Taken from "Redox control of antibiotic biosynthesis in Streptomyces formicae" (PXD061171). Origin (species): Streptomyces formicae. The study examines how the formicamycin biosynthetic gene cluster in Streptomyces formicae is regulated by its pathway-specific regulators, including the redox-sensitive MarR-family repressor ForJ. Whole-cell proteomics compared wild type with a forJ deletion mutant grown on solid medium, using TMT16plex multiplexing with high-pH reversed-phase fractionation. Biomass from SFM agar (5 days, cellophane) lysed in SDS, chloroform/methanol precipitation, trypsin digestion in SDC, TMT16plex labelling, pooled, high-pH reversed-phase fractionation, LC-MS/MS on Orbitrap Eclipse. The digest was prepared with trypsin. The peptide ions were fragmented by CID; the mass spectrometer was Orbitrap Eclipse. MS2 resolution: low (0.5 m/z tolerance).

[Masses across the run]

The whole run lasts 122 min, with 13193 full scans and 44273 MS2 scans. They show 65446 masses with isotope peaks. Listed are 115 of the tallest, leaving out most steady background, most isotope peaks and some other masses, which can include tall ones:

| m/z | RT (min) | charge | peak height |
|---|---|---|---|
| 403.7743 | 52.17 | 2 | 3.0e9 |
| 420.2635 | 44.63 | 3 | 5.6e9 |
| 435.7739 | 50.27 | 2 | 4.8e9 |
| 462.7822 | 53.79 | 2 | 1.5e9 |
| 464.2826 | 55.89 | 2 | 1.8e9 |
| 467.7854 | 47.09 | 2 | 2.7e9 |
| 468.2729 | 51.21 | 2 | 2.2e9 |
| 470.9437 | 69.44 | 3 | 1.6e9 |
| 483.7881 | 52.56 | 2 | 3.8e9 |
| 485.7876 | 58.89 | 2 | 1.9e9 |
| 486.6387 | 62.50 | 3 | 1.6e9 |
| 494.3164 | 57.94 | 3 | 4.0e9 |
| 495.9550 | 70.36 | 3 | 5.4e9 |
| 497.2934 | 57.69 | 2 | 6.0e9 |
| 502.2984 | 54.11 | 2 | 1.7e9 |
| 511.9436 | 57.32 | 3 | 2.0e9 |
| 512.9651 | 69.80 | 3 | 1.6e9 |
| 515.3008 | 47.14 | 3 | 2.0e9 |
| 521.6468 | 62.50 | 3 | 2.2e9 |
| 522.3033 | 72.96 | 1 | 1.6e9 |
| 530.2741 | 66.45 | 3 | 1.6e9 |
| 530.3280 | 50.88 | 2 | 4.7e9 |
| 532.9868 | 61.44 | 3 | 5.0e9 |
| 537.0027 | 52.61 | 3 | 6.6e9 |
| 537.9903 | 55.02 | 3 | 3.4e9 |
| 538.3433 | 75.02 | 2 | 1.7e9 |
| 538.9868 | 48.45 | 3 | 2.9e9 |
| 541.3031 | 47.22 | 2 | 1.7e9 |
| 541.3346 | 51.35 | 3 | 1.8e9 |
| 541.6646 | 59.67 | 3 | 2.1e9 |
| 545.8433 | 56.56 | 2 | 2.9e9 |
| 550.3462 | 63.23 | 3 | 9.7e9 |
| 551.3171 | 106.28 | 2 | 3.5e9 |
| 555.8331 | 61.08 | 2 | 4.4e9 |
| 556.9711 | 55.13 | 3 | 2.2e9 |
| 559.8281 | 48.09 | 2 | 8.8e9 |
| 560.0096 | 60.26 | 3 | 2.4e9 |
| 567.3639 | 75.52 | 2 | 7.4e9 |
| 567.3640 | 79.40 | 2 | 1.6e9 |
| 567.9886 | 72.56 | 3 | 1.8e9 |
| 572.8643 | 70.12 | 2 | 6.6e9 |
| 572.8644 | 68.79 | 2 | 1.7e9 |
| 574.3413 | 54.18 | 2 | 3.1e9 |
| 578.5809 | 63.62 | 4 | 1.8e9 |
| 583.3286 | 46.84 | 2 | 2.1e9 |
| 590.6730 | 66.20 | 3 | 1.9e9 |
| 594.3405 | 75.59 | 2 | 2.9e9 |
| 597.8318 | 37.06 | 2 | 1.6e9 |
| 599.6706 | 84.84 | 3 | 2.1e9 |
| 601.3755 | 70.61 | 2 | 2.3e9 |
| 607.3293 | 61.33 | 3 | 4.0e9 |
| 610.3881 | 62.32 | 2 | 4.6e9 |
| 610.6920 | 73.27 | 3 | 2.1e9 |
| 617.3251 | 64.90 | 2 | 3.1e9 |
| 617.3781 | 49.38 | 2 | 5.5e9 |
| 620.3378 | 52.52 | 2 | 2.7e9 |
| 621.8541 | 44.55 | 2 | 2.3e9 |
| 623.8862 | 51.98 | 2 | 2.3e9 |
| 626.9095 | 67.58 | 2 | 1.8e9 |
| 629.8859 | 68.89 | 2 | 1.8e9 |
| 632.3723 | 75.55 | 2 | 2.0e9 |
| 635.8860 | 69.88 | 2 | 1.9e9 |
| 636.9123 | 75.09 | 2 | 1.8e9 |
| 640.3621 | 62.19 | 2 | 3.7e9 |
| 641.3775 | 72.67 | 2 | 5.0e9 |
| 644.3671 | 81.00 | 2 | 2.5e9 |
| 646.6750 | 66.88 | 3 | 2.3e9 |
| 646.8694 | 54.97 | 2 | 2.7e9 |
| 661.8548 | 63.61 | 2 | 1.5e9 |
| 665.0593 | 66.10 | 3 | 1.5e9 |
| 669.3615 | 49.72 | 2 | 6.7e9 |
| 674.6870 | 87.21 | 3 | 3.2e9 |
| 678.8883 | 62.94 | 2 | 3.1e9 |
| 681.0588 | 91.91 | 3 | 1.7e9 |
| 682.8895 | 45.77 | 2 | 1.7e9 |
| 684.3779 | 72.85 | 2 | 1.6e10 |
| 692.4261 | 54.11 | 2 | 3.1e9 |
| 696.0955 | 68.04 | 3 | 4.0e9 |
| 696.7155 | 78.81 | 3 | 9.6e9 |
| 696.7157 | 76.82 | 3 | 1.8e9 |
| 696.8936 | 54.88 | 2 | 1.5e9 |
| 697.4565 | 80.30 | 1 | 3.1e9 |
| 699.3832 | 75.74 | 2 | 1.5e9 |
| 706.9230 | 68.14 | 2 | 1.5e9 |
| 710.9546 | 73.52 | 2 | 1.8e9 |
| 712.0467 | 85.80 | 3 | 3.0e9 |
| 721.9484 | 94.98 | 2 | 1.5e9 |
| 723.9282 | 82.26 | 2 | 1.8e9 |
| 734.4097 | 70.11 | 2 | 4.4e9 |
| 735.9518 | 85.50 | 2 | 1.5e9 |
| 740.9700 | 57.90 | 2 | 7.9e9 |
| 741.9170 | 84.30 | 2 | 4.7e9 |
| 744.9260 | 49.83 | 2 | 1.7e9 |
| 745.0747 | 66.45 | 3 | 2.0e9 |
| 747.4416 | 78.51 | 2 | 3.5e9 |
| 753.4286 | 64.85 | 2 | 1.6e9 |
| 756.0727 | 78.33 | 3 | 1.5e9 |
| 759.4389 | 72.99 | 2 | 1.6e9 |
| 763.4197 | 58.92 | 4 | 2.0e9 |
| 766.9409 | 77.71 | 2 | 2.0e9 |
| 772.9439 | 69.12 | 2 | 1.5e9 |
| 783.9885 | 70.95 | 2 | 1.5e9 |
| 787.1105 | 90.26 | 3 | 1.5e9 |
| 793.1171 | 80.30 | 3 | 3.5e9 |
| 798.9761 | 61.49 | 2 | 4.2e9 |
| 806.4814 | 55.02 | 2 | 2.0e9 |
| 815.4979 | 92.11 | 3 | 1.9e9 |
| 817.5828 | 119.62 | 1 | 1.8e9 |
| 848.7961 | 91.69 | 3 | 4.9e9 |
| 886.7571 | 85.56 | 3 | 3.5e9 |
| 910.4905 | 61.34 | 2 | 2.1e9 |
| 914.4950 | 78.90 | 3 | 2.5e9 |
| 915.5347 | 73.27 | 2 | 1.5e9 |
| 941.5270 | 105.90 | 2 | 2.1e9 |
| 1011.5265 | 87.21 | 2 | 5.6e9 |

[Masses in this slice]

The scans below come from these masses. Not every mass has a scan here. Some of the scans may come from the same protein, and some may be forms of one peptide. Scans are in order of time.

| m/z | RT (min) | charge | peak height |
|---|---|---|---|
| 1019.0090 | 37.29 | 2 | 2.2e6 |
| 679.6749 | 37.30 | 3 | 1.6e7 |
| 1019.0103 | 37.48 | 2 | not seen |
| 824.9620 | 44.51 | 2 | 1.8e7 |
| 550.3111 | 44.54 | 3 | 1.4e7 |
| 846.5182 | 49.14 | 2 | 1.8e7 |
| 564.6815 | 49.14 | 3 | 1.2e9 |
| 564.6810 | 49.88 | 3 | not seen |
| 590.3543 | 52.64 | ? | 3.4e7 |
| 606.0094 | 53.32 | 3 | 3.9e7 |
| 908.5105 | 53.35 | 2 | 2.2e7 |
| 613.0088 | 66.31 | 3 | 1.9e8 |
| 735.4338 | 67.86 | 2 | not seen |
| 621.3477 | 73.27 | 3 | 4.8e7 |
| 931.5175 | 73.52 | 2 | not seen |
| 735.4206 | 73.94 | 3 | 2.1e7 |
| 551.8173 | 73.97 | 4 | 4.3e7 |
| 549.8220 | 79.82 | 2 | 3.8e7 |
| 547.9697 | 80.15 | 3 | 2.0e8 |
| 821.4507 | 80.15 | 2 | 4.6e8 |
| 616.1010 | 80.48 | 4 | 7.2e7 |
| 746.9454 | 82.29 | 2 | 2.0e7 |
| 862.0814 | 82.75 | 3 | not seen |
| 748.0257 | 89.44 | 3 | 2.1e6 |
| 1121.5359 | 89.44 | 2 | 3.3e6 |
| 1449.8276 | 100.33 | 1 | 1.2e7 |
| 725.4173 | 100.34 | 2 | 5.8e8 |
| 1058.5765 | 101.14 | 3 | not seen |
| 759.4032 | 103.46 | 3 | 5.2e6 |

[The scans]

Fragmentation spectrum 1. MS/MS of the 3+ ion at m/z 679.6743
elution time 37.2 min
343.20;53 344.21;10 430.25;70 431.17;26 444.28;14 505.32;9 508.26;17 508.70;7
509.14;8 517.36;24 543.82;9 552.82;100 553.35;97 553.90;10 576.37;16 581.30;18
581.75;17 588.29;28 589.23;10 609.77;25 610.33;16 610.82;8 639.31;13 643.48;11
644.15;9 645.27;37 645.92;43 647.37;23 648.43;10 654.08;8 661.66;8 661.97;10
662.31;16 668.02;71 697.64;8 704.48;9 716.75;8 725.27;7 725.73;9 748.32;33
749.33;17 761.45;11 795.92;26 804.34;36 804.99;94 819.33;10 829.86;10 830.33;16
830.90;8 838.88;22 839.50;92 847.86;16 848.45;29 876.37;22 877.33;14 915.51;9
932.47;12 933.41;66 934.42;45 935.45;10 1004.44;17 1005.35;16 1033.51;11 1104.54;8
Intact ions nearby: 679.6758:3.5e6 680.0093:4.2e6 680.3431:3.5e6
Likeliest peptide: [TMTpro]-TVAAGGSGQAGGAC[Carbamidomethyl]GTSPAR
Confidence in the match: secure, 99%
Protein: Alkaline serine exoprotease A (KY5_0516c, A0A291Q224)
Marked peaks: {"343.20": "y3", "430.25": "y4", "431.17": "y4 iso1", "505.32": "b2", "543.82": "b10-H2O^2", "552.82": "b10^2", "576.37": "b3", "581.30": "b11^2", "588.29": "y6", "589.23": "y6 iso1", "609.77": "b12^2", "645.27": "b13^2", "647.37": "b4", "648.43": "b4 iso1", "704.48": "b5", "725.27": "b14^2", "748.32": "y7", "749.33": "y7 iso1", "761.45": "b6", "804.34": "b16^2", "819.33": "y8", "838.88": "b17-H2O^2", "847.86": "b17^2", "848.45": "b7", "876.37": "y9", "877.33": "y9 iso1", "933.41": "y10", "934.42": "y10 iso1", "1004.44": "y11", "1033.51": "b9", "1104.54": "b10"}

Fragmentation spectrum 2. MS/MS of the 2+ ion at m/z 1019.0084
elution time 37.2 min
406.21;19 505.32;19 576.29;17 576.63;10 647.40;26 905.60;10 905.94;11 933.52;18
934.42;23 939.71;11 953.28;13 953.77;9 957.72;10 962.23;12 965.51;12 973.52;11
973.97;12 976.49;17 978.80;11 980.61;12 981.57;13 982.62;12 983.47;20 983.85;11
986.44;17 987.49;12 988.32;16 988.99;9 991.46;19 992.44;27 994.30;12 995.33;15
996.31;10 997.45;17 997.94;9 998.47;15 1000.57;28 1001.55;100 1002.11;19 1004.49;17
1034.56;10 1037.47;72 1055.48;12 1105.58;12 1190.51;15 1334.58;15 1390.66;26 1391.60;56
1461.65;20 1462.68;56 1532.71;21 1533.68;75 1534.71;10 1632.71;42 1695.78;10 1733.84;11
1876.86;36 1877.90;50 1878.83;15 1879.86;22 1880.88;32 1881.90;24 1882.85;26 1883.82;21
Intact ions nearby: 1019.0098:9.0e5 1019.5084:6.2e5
Same neutral mass as scan 1, at another charge and at about the same time. Shared peaks include that scan's b2, b3, b4, y10 and y11.
Likeliest peptide: [TMTpro]-TVAAGGSGQAGGAC[Carbamidomethyl]GTSPAR
Confidence in the match: probable, 90%
Protein: Alkaline serine exoprotease A (KY5_0516c, A0A291Q224)
Marked peaks: {"406.21": "b1", "505.32": "b2", "576.29": "b3", "647.40": "b4", "905.60": "b8", "933.52": "y10", "986.44": "y11-H2O", "987.49": "y11-H2O iso1", "1004.49": "y11", "1390.66": "y16", "1461.65": "y17", "1532.71": "y18"}

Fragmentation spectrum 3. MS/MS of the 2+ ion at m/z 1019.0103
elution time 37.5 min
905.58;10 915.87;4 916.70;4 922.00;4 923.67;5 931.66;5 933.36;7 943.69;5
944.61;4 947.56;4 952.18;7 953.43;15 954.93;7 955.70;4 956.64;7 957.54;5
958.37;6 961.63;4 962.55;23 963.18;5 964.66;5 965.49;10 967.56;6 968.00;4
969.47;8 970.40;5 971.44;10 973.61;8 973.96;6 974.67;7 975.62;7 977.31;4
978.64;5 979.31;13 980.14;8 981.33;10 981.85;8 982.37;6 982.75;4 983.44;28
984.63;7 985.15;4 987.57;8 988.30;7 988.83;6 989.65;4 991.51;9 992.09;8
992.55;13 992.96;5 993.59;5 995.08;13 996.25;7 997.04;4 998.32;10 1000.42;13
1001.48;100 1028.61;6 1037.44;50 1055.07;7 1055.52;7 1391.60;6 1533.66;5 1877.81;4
Likeliest peptide: [TMTpro]-TVAAGGSGQAGGAC[Carbamidomethyl]GTSPAR
Confidence in the match: uncertain, 60%
Other contenders: anything else [uncertain, 40%]
Protein: Alkaline serine exoprotease A (KY5_0516c, A0A291Q224), if the peptide is right
Marked peaks: {"905.58": "b8", "933.36": "y10"}

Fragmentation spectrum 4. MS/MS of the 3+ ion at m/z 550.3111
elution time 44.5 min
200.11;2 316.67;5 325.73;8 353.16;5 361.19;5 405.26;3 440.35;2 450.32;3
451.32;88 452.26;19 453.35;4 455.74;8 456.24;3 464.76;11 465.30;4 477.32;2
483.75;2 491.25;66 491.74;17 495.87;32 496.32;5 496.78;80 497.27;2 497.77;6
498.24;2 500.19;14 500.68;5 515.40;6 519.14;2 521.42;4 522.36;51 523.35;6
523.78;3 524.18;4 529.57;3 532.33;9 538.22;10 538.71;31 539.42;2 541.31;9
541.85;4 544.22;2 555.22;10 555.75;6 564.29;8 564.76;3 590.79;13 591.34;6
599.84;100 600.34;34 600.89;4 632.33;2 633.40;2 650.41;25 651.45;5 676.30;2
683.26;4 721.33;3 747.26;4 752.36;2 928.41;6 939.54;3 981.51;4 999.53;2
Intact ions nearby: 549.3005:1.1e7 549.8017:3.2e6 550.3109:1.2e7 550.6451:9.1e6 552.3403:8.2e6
Likeliest peptide: [TMTpro]-YSEPFAAGAK[TMTpro]
Confidence in the match: secure, 99%
Protein: Nucleoside ABC transporter, periplasmic nucleoside-binding protein (KY5_1470, A0A291Q4M9)
Marked peaks: {"325.73": "y4^2", "361.19": "y5^2", "440.35": "a1", "451.32": "y1", "452.26": "y1 iso1", "455.74": "b5-H2O^2", "464.76": "b5^2", "491.25": "b6-H2O^2", "500.19": "b6^2", "522.36": "y2", "523.35": "y2 iso1", "555.22": "b2", "564.29": "b8^2", "590.79": "b9-H2O^2", "599.84": "b9^2", "650.41": "y4", "651.45": "y4 iso1", "928.41": "b5", "981.51": "b6-H2O", "999.53": "b6"}

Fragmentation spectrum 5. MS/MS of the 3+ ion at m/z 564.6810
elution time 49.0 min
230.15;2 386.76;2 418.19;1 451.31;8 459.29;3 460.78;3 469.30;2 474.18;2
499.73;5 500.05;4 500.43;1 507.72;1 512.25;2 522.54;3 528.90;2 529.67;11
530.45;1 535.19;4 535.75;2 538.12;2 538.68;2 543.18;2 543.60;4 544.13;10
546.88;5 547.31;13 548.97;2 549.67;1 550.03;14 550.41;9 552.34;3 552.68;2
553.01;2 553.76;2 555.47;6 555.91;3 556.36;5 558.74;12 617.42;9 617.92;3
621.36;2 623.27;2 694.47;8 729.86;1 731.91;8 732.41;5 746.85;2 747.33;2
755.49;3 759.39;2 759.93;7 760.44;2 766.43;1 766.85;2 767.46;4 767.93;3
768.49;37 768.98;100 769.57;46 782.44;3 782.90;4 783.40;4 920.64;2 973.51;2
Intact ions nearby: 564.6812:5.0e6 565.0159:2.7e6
Likeliest peptide: [TMTpro]-LRPTPEAATK[TMTpro]
Confidence in the match: favoured, 75%
Other contenders: anything else [outside chance, 25%]
Protein: O-methyltransferase (KY5_6672c, A0A291QIR9), if the peptide is right
Marked peaks: {"386.76": "b4^2", "451.31": "y1", "460.78": "y6^2", "500.05": "b6^2", "552.34": "y2", "558.74": "parent-H2O^3", "621.36": "b9^2", "623.27": "y3", "694.47": "y4", "755.49": "b4-NH3"}

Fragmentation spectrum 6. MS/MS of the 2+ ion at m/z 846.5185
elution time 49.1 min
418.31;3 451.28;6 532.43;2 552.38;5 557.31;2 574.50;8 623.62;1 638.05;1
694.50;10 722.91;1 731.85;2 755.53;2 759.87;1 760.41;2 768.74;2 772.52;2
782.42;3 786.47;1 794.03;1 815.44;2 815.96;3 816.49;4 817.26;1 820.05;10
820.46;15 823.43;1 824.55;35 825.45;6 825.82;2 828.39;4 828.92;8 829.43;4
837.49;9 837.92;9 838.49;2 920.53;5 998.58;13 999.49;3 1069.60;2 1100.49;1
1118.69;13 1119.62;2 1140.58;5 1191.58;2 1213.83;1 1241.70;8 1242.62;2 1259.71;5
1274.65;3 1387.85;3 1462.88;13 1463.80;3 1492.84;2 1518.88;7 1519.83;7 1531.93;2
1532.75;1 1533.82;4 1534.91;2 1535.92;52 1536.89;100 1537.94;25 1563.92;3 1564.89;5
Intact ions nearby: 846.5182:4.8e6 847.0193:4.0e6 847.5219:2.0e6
Likeliest peptide: [TMTpro]-LRPTPEAATK[TMTpro]
Confidence in the match: secure, 99%
Protein: O-methyltransferase (KY5_6672c, A0A291QIR9)
Marked peaks: {"418.31": "b1", "451.28": "y1", "552.38": "y2", "557.31": "b2-NH3", "574.50": "b2", "694.50": "y4", "772.52": "b4", "837.49": "parent-H2O^2", "920.53": "y6", "998.58": "b6", "999.49": "b6 iso1", "1069.60": "b7", "1118.69": "y8", "1119.62": "y8 iso1", "1140.58": "b8", "1241.70": "b9", "1242.62": "b9 iso1", "1274.65": "y9"}

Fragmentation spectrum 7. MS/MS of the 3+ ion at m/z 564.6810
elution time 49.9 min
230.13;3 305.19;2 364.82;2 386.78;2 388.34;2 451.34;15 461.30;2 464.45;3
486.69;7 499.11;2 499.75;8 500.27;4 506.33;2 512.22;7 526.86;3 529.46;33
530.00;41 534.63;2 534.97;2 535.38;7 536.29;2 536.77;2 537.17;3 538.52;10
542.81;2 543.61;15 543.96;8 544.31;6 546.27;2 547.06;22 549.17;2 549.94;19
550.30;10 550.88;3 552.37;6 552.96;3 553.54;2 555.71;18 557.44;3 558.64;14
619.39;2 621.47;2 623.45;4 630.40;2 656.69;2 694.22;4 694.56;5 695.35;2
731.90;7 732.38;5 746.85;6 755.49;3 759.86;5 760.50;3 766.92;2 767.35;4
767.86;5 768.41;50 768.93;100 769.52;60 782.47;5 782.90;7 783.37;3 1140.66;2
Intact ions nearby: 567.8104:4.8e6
Same neutral mass as scan 6, at another charge. Recurring here: that scan's b8, y1, y2 and y4.
Likeliest peptide: [TMTpro]-LRPTPEAATK[TMTpro]
Confidence in the match: favoured, 75%
Other contenders: anything else [outside chance, 25%]
Protein: O-methyltransferase (KY5_6672c, A0A291QIR9), if the peptide is right
Marked peaks: {"386.78": "b4^2", "451.34": "y1", "499.75": "b6^2", "552.37": "y2", "557.44": "b2-NH3", "558.64": "parent-H2O^3", "623.45": "y3", "694.56": "y4", "755.49": "b4-NH3", "1140.66": "b8"}

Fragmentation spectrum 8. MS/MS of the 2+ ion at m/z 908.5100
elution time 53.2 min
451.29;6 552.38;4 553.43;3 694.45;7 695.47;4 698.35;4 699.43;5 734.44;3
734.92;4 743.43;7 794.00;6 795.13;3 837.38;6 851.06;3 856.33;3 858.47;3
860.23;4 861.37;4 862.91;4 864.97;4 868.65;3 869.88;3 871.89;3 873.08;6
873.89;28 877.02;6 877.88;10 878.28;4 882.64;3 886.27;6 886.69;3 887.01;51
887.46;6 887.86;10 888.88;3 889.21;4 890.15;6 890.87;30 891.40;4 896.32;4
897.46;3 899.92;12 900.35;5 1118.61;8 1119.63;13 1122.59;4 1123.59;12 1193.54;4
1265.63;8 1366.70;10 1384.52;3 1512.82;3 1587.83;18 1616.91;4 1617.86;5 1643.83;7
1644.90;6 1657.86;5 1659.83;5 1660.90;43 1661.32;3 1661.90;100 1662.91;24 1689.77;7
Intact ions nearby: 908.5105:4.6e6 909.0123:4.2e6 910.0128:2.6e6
Against scan 6, the neutral mass is about 123.98 Da heavier. Recurring here: scan 6's y1, y2, y4 and y8. Shifted by that mass: that scan's b2 to 698.35 (b6 here), b4 to 896.32 (b8 here), b6 to 1122.59 (b10 here), b7 to 1193.54 (b11 here).
Likeliest peptide: [Acetyl]-TSTPLRPTPEAATK[TMTpro]
Confidence in the match: probable, 90%
Protein: O-methyltransferase (KY5_6672c, A0A291QIR9)
Marked peaks: {"451.29": "y1", "552.38": "y2", "694.45": "y4", "695.47": "y4 iso1", "698.35": "b6", "896.32": "b8", "1118.61": "y8", "1122.59": "b10", "1193.54": "b11"}

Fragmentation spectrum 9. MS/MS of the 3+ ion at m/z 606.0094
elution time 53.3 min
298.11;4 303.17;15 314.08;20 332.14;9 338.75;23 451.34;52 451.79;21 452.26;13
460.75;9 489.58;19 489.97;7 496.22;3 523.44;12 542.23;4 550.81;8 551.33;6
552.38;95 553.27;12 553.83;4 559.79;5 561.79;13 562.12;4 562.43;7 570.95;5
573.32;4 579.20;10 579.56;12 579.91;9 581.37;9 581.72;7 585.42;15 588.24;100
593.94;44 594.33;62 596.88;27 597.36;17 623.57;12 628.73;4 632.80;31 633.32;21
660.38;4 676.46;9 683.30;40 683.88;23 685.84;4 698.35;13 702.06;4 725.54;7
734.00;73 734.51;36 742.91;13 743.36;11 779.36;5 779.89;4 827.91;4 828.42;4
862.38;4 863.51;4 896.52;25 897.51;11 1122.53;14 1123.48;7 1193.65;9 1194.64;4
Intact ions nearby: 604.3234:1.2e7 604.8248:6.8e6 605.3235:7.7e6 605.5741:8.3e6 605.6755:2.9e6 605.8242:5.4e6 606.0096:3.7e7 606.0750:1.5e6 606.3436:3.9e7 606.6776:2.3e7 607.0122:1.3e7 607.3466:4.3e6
Same neutral mass as scan 8, in a different charge state and at about the same time. The peaks in common include that scan's b6, b8, b10, b11, y1 and y2.
Likeliest peptide: [Acetyl]-TSTPLRPTPEAATK[TMTpro]
Confidence in the match: secure, 99%
Protein: O-methyltransferase (KY5_6672c, A0A291QIR9)
Marked peaks: {"314.08": "b3-H2O", "332.14": "b3", "451.34": "y1", "460.75": "y6^2", "542.23": "b5", "550.81": "y8-H2O^2", "552.38": "y2", "553.27": "y2 iso1", "559.79": "y8^2", "561.79": "b10^2", "588.24": "b11-H2O^2", "597.36": "b11^2", "623.57": "y3", "632.80": "b12^2", "676.46": "y4-H2O", "683.30": "b13^2", "698.35": "b6", "734.00": "y11-H2O^2", "742.91": "y11^2", "896.52": "b8", "897.51": "b8 iso1", "1122.53": "b10", "1123.48": "b10 iso1", "1193.65": "b11", "1194.64": "b11 iso1"}

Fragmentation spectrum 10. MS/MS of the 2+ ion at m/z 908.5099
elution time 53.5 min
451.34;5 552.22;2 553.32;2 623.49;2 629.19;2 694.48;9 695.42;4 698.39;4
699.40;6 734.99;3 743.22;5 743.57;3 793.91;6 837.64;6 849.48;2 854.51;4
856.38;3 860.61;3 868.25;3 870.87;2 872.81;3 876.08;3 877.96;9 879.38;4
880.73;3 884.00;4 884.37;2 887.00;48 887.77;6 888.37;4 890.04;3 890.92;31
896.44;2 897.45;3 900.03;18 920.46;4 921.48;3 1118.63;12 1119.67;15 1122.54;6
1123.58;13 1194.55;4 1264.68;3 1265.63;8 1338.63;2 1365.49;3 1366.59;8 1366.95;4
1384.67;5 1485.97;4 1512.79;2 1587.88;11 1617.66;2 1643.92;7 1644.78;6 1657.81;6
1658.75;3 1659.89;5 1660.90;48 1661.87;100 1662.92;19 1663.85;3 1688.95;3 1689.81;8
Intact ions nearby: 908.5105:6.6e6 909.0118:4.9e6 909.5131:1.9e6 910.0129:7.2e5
The same precursor as scan 8 and at about the same time. Shared peaks include scan 8's b6, b8, b10, y1, y2, y4 and y8.
Likeliest peptide: [Acetyl]-TSTPLRPTPEAATK[TMTpro]
Confidence in the match: probable, 90%
Protein: O-methyltransferase (KY5_6672c, A0A291QIR9)
Marked peaks: {"451.34": "y1", "552.22": "y2", "623.49": "y3", "694.48": "y4", "695.42": "y4 iso1", "698.39": "b6", "879.38": "b8-NH3", "896.44": "b8", "920.46": "y6", "1118.63": "y8", "1122.54": "b10", "1264.68": "b12"}

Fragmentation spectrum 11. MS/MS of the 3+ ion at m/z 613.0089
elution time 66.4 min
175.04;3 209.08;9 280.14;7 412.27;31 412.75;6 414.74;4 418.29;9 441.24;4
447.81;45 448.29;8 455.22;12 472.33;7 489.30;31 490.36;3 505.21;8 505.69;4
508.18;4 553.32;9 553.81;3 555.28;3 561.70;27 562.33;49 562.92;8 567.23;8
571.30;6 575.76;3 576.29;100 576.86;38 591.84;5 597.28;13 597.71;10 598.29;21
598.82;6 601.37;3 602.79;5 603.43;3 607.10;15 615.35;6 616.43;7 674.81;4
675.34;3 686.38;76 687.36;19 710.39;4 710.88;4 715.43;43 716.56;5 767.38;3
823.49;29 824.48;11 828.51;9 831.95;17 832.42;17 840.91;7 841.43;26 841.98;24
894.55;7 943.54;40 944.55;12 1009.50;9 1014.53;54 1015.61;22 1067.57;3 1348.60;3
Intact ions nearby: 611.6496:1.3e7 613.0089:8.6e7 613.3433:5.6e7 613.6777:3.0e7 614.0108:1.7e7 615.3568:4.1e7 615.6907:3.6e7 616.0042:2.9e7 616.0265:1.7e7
Likeliest peptide: [TMTpro]-LAPEIDAHAPTLER
Confidence in the match: secure, 99%
Protein: O-methyltransferase (KY5_6672c, A0A291QIR9)
Marked peaks: {"175.04": "y1", "209.08": "y3^2", "412.27": "y7^2", "418.29": "b1", "447.81": "y8^2", "489.30": "b2", "490.36": "b2 iso1", "505.21": "y9^2", "561.70": "y10^2", "576.29": "b8^2", "597.28": "y5-H2O", "598.29": "y5-NH3", "602.79": "b9-H2O^2", "607.10": "parent-H2O^3", "615.35": "y5", "674.81": "y12^2", "686.38": "y6", "687.36": "y6 iso1", "710.39": "y13^2", "715.43": "b4", "716.56": "b4 iso1", "767.38": "b12^2", "823.49": "y7", "824.48": "y7 iso1", "828.51": "b5", "832.42": "b13^2", "894.55": "y8", "943.54": "b6", "944.55": "b6 iso1", "1009.50": "y9", "1014.53": "b7", "1015.61": "b7 iso1", "1348.60": "y12"}

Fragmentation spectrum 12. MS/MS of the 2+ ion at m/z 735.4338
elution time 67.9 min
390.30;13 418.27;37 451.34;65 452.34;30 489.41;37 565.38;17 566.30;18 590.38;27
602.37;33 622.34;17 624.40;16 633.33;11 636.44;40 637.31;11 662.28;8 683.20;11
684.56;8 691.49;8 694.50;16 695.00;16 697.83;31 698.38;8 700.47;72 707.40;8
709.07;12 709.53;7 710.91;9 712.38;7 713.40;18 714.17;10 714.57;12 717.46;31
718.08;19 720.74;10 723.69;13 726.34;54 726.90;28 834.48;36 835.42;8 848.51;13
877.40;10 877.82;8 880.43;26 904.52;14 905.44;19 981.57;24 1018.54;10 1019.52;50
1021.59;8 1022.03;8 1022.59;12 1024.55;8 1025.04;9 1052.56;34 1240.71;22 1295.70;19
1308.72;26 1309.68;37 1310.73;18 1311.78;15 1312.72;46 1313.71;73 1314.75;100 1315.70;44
Likeliest peptide: [TMTpro]-LATWQDK[TMTpro]
Confidence in the match: secure, 99%
Protein: BPP domain-containing protein (KY5_6574, A0A291QJ39)
Marked peaks: {"390.30": "a1", "418.27": "b1", "451.34": "y1", "489.41": "b2", "566.30": "y2", "590.38": "b3", "694.50": "y3", "726.34": "parent-H2O^2", "880.43": "y4", "904.52": "b5", "981.57": "y5", "1019.52": "b6", "1052.56": "y6"}

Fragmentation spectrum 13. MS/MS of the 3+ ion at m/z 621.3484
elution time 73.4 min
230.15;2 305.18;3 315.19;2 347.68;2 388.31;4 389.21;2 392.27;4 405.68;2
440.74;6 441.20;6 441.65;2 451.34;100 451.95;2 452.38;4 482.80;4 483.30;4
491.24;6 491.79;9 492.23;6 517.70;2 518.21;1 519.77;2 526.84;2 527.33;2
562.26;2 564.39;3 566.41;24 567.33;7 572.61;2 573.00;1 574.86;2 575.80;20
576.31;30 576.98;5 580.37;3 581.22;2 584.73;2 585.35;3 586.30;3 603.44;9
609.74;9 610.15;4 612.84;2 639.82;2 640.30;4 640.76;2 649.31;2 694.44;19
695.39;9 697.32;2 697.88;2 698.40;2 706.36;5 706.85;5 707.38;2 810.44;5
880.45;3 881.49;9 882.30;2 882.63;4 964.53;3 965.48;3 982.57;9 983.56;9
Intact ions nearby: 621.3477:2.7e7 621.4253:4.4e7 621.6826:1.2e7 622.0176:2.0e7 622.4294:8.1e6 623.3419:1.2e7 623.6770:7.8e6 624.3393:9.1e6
Compared with scan 12, this peptide measures about 392.17 Da heavier. Recurring here: that scan's y1, y2, y3 and y4. Moved by the same mass: scan 12's b1 to 810.44 (b5 here), b2 to 881.49 (b6 here), b3 to 982.57 (b7 here).
Likeliest peptide: [TMTpro]-TAYGLATWQDK[TMTpro]
Confidence in the match: secure, 99%
Protein: BPP domain-containing protein (KY5_6574, A0A291QJ39)
Marked peaks: {"347.68": "y3^2", "451.34": "y1", "491.24": "y5^2", "526.84": "y6^2", "566.41": "y2", "567.33": "y2 iso1", "575.80": "b8-H2O^2", "640.30": "b3", "694.44": "y3", "695.39": "y3 iso1", "706.36": "b10^2", "810.44": "b5", "880.45": "y4", "881.49": "b6", "882.30": "b6 iso1", "982.57": "b7"}

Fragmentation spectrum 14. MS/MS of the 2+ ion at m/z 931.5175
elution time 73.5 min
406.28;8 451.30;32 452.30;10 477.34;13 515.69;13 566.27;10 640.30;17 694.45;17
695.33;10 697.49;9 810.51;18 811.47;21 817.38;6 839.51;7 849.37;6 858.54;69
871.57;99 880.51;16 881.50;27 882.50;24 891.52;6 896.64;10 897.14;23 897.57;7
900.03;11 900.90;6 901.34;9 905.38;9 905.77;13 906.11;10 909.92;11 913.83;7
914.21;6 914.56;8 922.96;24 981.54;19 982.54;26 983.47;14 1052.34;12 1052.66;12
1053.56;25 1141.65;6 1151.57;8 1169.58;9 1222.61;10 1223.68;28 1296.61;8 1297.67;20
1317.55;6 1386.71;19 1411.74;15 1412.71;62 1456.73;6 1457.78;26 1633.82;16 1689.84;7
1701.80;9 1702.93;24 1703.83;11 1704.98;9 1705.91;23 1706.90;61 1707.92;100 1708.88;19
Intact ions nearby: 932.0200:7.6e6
Same neutral mass as scan 13, at another charge and at about the same time. Recurring here: scan 13's b3, b5, b6, b7, y1, y2, y3 and y4.
Likeliest peptide: [TMTpro]-TAYGLATWQDK[TMTpro]
Confidence in the match: secure, 99%
Protein: BPP domain-containing protein (KY5_6574, A0A291QJ39)
Marked peaks: {"406.28": "b1", "451.30": "y1", "452.30": "y1 iso1", "477.34": "b2", "566.27": "y2", "640.30": "b3", "694.45": "y3", "697.49": "b4", "810.51": "b5", "880.51": "y4", "881.50": "b6", "981.54": "y5", "982.54": "b7", "983.47": "b7 iso1", "1052.66": "y6", "1151.57": "b8-NH3", "1222.61": "y8", "1296.61": "b9", "1411.74": "b10", "1456.73": "y10"}

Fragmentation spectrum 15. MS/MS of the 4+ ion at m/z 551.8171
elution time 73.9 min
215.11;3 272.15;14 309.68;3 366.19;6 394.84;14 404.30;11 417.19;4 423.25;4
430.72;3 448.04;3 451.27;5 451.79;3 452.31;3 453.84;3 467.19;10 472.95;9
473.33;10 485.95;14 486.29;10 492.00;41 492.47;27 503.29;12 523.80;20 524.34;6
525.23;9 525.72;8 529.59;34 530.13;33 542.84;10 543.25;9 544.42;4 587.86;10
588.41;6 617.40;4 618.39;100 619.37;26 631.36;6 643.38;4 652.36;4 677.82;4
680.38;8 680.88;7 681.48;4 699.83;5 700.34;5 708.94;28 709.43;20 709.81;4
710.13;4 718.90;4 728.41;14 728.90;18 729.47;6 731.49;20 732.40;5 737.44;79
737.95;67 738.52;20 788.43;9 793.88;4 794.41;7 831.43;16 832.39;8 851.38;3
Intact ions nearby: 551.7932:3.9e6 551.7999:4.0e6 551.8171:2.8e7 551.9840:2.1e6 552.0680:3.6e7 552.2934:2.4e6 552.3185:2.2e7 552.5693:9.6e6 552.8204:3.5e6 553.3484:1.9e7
Likeliest peptide: [TMTpro]-VVDIGGGQGHLVHTLLER
Confidence in the match: secure, 99%
Protein: O-methyltransferase (KY5_6672c, A0A291QIR9)
Marked peaks: {"404.30": "b1", "417.19": "y3", "472.95": "y13^3", "492.00": "y14^3", "503.29": "b2", "529.59": "y15^3", "587.86": "y10^2", "618.39": "b3", "619.37": "b3 iso1", "631.36": "y5", "680.38": "y12^2", "708.94": "y13^2", "718.90": "b12^2", "728.41": "y14-H2O^2", "731.49": "b4", "732.40": "b4 iso1", "737.44": "y14^2", "788.43": "b5", "793.88": "y15^2", "851.38": "y16^2"}

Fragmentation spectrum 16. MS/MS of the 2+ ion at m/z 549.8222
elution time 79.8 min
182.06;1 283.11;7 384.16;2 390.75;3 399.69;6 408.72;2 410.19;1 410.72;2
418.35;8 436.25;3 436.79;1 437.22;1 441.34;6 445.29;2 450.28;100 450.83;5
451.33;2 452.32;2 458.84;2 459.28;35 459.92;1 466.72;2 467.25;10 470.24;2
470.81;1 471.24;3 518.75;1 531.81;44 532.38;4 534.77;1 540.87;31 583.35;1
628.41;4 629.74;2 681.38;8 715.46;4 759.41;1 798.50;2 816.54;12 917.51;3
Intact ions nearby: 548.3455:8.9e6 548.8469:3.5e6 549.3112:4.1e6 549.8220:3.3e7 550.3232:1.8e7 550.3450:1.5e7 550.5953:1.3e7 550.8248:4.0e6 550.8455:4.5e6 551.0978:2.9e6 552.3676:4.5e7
Likeliest peptide: [TMTpro]-LPLSTTY
Confidence in the match: secure, 99%
Protein: Alkaline serine exoprotease A (KY5_0516c, A0A291Q224)
Marked peaks: {"182.06": "y1", "283.11": "y2", "384.16": "y3", "418.35": "b1", "471.24": "y4", "540.87": "parent-H2O^2", "628.41": "b3", "681.38": "y6", "715.46": "b4", "816.54": "b5", "917.51": "b6"}

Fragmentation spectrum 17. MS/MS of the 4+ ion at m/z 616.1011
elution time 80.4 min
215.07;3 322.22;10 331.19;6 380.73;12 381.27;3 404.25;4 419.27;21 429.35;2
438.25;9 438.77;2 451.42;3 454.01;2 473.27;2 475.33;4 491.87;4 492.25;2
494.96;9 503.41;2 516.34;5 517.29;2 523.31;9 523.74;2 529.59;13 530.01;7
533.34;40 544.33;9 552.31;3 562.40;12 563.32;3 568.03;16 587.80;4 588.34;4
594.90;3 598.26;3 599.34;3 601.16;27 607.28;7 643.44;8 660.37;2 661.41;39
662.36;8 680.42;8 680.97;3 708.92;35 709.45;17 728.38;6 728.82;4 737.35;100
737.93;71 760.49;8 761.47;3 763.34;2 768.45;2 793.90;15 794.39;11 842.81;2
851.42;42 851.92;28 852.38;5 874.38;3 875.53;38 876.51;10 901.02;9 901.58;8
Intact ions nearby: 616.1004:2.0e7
Relative to scan 15, the neutral mass is about 257.14 Da heavier. The peaks in common include that scan's b1, y10^2, y12^2, y13^2, y14^2, y15^2 and y16^2. Moved by the same mass: scan 15's b2 to 760.49 (b5 here), b3 to 875.53 (b6 here).
Likeliest peptide: [TMTpro]-VASVVDIGGGQGHLVHTLLER
Confidence in the match: secure, 99%
Protein: O-methyltransferase (KY5_6672c, A0A291QIR9)
Marked peaks: {"404.25": "b1", "475.33": "b2", "544.33": "b3-H2O", "562.40": "b3", "563.32": "b3 iso1", "568.03": "y16^3", "587.80": "y10^2", "601.16": "y17^3", "661.41": "b4", "662.36": "b4 iso1", "680.42": "y12^2", "708.92": "y13^2", "737.35": "y14^2", "760.49": "b5", "761.47": "b5 iso1", "768.45": "y6", "793.90": "y15^2", "851.42": "y16^2", "875.53": "b6", "876.51": "b6 iso1", "901.02": "y17^2"}

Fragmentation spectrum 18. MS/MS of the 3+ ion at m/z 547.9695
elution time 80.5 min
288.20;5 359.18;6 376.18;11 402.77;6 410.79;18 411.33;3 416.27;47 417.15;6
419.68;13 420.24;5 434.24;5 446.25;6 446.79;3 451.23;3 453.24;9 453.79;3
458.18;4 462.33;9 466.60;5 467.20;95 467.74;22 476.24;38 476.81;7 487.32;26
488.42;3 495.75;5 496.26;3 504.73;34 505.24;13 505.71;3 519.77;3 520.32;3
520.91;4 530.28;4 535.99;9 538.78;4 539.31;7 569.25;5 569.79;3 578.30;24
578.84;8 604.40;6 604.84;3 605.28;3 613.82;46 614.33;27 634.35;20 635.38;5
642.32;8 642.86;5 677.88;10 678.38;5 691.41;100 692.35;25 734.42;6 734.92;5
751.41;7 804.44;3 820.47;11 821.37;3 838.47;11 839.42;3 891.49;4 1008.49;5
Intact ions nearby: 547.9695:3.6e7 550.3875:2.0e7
Likeliest peptide: [TMTpro]-ELGM[Oxidation]SLGFAGALR
Confidence in the match: secure, 99%
Protein: O-methyltransferase (KY5_6672c, A0A291QIR9)
Marked peaks: {"288.20": "y2", "359.18": "y3", "376.18": "b4^2", "402.77": "y8^2", "416.27": "y4", "417.15": "y4 iso1", "434.24": "b1", "446.25": "y9^2", "467.20": "b6-H2O^2", "476.24": "b6^2", "487.32": "y5", "488.42": "y5 iso1", "504.73": "b7^2", "519.77": "y10^2", "578.30": "b8^2", "604.40": "b3", "613.82": "b9^2", "634.35": "y6", "635.38": "y6 iso1", "642.32": "b10^2", "677.88": "b11^2", "691.41": "y7", "692.35": "y7 iso1", "751.41": "b4", "804.44": "y8", "820.47": "b5-H2O", "821.37": "b5-H2O iso1", "838.47": "b5", "839.42": "b5 iso1", "891.49": "y9", "1008.49": "b7"}

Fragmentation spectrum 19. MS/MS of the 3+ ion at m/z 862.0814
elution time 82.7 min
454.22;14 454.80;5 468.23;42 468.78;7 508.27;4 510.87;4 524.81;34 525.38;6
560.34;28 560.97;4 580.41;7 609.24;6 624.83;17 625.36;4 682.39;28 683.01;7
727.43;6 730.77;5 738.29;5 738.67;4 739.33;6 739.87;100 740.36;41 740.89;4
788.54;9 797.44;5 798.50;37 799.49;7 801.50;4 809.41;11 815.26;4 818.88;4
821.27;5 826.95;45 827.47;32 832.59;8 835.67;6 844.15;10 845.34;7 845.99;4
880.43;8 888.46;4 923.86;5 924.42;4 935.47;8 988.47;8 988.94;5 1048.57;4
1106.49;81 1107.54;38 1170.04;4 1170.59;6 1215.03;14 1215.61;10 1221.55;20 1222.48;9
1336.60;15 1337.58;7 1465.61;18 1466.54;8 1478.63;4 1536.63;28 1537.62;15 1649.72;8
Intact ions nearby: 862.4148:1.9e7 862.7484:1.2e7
Likeliest peptide: [TMTpro]-QFFAHLAEDDPEAAETFDRA
Confidence in the match: secure, 99%
Protein: O-methyltransferase (KY5_6672c, A0A291QIR9)
Marked peaks: {"468.23": "b5^2", "508.27": "y4", "524.81": "b6^2", "560.34": "b7^2", "580.41": "b2", "609.24": "y5", "624.83": "b8^2", "682.39": "b9^2", "727.43": "b3", "738.29": "y6", "739.87": "b10^2", "788.54": "b11^2", "798.50": "b4", "799.49": "b4 iso1", "809.41": "y7", "844.15": "b12-H2O^2", "880.43": "y8", "888.46": "b13^2", "935.47": "b5", "988.47": "b15^2", "1048.57": "b6", "1106.49": "y10", "1107.54": "y10 iso1", "1170.04": "b18^2", "1221.55": "y11", "1222.48": "y11 iso1", "1336.60": "y12", "1337.58": "y12 iso1", "1465.61": "y13", "1466.54": "y13 iso1", "1478.63": "b10", "1536.63": "y14", "1537.62": "y14 iso1", "1649.72": "y15"}

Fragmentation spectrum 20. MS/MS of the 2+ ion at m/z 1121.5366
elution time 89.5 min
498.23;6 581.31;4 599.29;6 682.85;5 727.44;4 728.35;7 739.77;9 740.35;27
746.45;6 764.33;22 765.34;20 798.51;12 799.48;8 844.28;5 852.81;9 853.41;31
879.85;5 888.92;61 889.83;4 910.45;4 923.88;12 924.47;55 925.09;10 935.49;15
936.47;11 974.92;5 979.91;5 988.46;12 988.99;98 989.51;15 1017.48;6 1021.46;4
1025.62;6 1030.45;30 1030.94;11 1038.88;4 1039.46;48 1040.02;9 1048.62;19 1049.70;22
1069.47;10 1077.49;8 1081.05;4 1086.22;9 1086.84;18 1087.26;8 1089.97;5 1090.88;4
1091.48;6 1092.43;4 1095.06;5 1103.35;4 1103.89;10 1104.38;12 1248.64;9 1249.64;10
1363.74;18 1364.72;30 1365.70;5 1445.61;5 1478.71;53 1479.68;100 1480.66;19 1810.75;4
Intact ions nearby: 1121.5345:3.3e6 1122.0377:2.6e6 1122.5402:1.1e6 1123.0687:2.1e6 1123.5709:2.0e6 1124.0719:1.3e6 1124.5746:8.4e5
Compared with scan 19, the neutral mass is about 342.16 Da lighter. Recurring here: that scan's b3, b4, b5, b6, b10, b13^2 and b15^2. Moved by the same mass: that scan's y10 to 764.33 (y7 here).
Likeliest peptide: [TMTpro]-QFFAHLAEDDPEAAETF
Confidence in the match: secure, 99%
Protein: O-methyltransferase (KY5_6672c, A0A291QIR9)
Marked peaks: {"727.44": "b3", "746.45": "y7-H2O", "764.33": "y7", "798.51": "b4", "799.48": "b4 iso1", "853.41": "b12^2", "888.92": "b13^2", "923.88": "b14^2", "935.49": "b5", "936.47": "b5 iso1", "988.46": "b15^2", "1039.46": "b16^2", "1048.62": "b6", "1248.64": "b8", "1363.74": "b9", "1478.71": "b10"}

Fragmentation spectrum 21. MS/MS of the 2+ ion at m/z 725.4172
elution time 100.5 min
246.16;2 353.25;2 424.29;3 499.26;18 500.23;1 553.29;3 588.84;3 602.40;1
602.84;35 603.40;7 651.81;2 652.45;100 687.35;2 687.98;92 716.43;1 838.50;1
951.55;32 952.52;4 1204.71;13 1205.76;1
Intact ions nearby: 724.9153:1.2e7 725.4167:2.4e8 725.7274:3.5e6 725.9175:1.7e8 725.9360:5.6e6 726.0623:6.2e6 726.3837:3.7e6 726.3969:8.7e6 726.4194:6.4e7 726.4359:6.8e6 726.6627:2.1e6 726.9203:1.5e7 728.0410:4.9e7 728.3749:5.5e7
Likeliest peptide: [TMTpro]-GTLFDLPGVVAG
Confidence in the match: probable, 90%
Protein: O-methyltransferase (KY5_6672c, A0A291QIR9)
Marked peaks: {"246.16": "y3", "499.26": "y6", "500.23": "y6 iso1", "838.50": "b5", "951.55": "b6", "952.52": "b6 iso1", "1204.71": "b9", "1205.76": "b9 iso1"}

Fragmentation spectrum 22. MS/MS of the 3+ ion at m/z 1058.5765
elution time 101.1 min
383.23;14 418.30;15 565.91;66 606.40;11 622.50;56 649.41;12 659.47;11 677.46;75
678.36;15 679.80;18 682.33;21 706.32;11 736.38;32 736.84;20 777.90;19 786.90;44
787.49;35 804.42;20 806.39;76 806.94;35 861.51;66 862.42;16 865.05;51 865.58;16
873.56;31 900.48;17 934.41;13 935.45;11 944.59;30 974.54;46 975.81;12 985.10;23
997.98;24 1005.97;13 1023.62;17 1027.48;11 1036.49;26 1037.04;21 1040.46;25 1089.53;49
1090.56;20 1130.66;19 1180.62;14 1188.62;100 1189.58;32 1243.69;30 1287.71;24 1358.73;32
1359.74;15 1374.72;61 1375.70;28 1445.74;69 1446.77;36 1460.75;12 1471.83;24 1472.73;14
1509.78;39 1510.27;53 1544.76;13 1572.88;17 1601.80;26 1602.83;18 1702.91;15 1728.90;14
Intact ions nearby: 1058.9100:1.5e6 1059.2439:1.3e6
Likeliest peptide: [TMTpro]-ITSAPVADALDLTGVASVVDIGGGQGHLVH
Confidence in the match: secure, 99%
Protein: O-methyltransferase (KY5_6672c, A0A291QIR9)
Marked peaks: {"418.30": "b1", "606.40": "b3", "622.50": "b10^2", "649.41": "a4", "659.47": "b4-H2O", "677.46": "b4", "678.36": "b4 iso1", "682.33": "y21^3", "736.38": "b12^2", "804.42": "y8", "861.51": "y9", "862.42": "y9 iso1", "865.05": "b15^2", "873.56": "b6", "900.48": "b16^2", "944.59": "b7", "974.54": "y10", "1089.53": "y11", "1090.56": "y11 iso1", "1130.66": "b9", "1188.62": "y12", "1189.58": "y12 iso1", "1243.69": "b10", "1287.71": "y13", "1358.73": "b11", "1359.74": "b11 iso1", "1374.72": "y14", "1375.70": "y14 iso1", "1445.74": "y15", "1446.77": "y15 iso1", "1460.75": "b28^2", "1471.83": "b12", "1472.73": "b12 iso1", "1510.27": "b29^2", "1544.76": "y16", "1572.88": "b13", "1601.80": "y17", "1602.83": "y17 iso1", "1702.91": "y18", "1728.90": "b15"}

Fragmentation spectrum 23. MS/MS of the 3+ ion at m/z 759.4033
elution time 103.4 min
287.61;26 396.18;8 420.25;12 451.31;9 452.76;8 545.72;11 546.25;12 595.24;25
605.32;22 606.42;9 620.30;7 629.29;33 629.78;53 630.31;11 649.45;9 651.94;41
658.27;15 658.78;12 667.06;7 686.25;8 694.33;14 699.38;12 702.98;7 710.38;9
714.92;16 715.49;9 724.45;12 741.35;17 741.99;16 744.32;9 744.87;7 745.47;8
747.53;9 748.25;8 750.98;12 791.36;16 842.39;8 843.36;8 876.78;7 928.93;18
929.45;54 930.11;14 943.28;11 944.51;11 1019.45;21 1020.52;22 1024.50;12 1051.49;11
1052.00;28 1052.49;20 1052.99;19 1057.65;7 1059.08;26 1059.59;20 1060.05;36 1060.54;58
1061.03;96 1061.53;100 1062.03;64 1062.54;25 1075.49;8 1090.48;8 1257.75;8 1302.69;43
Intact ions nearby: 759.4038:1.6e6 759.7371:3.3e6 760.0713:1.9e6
Likeliest peptide: [TMTpro]-DGGAWLDALLTGLDENRR
Confidence in the match: probable, 90%
Protein: cysteine-S-conjugate beta-lyase (KY5_7927c, A0A291QNB3)
Marked peaks: {"287.61": "y4^2", "420.25": "b1", "605.32": "b4", "606.42": "b4 iso1", "620.30": "y11-H2O^2", "629.78": "y11^2", "658.78": "b10^2", "791.36": "b5", "842.39": "y7-NH3", "929.45": "y17^2", "1019.45": "b7", "1052.00": "b17^2", "1090.48": "b8", "1257.75": "y11"}

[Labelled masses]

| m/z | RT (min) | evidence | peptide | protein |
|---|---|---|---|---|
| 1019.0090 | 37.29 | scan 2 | [TMTpro]-TVAAGGSGQAGGAC[Carbamidomethyl]GTSPAR | Alkaline serine exoprotease A (A0A291Q224) |
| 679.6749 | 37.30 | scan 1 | [TMTpro]-TVAAGGSGQAGGAC[Carbamidomethyl]GTSPAR | Alkaline serine exoprotease A (A0A291Q224) |
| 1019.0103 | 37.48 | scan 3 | [TMTpro]-TVAAGGSGQAGGAC[Carbamidomethyl]GTSPAR (uncertain) | Alkaline serine exoprotease A (A0A291Q224), if the peptide is right |
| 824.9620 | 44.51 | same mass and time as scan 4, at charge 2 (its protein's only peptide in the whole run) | [TMTpro]-YSEPFAAGAK[TMTpro] | Nucleoside ABC transporter, periplasmic nucleoside-binding protein (A0A291Q4M9) (rests on one peptide) |
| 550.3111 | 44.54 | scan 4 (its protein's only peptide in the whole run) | [TMTpro]-YSEPFAAGAK[TMTpro] | Nucleoside ABC transporter, periplasmic nucleoside-binding protein (A0A291Q4M9) (rests on one peptide) |
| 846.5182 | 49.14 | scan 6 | [TMTpro]-LRPTPEAATK[TMTpro] | O-methyltransferase (A0A291QIR9) |
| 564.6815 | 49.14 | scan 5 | [TMTpro]-LRPTPEAATK[TMTpro] (uncertain) | O-methyltransferase (A0A291QIR9), if the peptide is right |
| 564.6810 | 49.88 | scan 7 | [TMTpro]-LRPTPEAATK[TMTpro] (uncertain) | O-methyltransferase (A0A291QIR9), if the peptide is right |
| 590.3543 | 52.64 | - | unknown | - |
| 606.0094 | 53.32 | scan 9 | [Acetyl]-TSTPLRPTPEAATK[TMTpro] | O-methyltransferase (A0A291QIR9) |
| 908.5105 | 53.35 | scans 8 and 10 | [Acetyl]-TSTPLRPTPEAATK[TMTpro] | O-methyltransferase (A0A291QIR9) |
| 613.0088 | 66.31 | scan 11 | [TMTpro]-LAPEIDAHAPTLER | O-methyltransferase (A0A291QIR9) |
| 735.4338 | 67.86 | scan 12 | [TMTpro]-LATWQDK[TMTpro] | BPP domain-containing protein (A0A291QJ39) |
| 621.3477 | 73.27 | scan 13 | [TMTpro]-TAYGLATWQDK[TMTpro] | BPP domain-containing protein (A0A291QJ39) |
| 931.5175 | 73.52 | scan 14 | [TMTpro]-TAYGLATWQDK[TMTpro] | BPP domain-containing protein (A0A291QJ39) |
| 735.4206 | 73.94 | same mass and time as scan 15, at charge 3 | [TMTpro]-VVDIGGGQGHLVHTLLER | O-methyltransferase (A0A291QIR9) |
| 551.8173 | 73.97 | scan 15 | [TMTpro]-VVDIGGGQGHLVHTLLER | O-methyltransferase (A0A291QIR9) |
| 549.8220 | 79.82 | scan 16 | [TMTpro]-LPLSTTY | Alkaline serine exoprotease A (A0A291Q224) |
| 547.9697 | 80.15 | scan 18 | [TMTpro]-ELGM[Oxidation]SLGFAGALR | O-methyltransferase (A0A291QIR9) |
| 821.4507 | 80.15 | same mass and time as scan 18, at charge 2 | [TMTpro]-ELGM[Oxidation]SLGFAGALR | O-methyltransferase (A0A291QIR9) |
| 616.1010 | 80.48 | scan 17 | [TMTpro]-VASVVDIGGGQGHLVHTLLER | O-methyltransferase (A0A291QIR9) |
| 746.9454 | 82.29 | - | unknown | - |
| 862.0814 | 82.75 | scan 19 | [TMTpro]-QFFAHLAEDDPEAAETFDRA | O-methyltransferase (A0A291QIR9) |
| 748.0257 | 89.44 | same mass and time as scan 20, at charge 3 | [TMTpro]-QFFAHLAEDDPEAAETF | O-methyltransferase (A0A291QIR9) |
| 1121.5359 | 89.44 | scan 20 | [TMTpro]-QFFAHLAEDDPEAAETF | O-methyltransferase (A0A291QIR9) |
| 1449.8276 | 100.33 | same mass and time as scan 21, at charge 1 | [TMTpro]-GTLFDLPGVVAG | O-methyltransferase (A0A291QIR9) |
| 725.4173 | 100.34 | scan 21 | [TMTpro]-GTLFDLPGVVAG | O-methyltransferase (A0A291QIR9) |
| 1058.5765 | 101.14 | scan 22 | [TMTpro]-ITSAPVADALDLTGVASVVDIGGGQGHLVH | O-methyltransferase (A0A291QIR9) |
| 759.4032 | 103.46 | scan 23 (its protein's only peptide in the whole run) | [TMTpro]-DGGAWLDALLTGLDENRR | cysteine-S-conjugate beta-lyase (A0A291QNB3) (rests on one peptide) |

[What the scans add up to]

- Scans 1, 2 and 16: 2 peptides of Alkaline serine exoprotease A (KY5_0516c, A0A291Q224). These scans cover residues 150-156 and 286-305 of its 414 residues. Scan 3 may belong here too.
- Scans 6, 8, 9, 10, 11, 15, 17, 18, 19, 20, 21 and 22: 10 peptides of O-methyltransferase (KY5_6672c, A0A291QIR9). These scans cover residues 2-15, 18-30, 51-64, 137-156, 163-197 and 203-214 of its 342 residues. Scans 5 and 7 may belong here too.
- Scans 12, 13 and 14: 2 peptides of BPP domain-containing protein (KY5_6574, A0A291QJ39). These scans cover residues 184-194 of its 436 residues.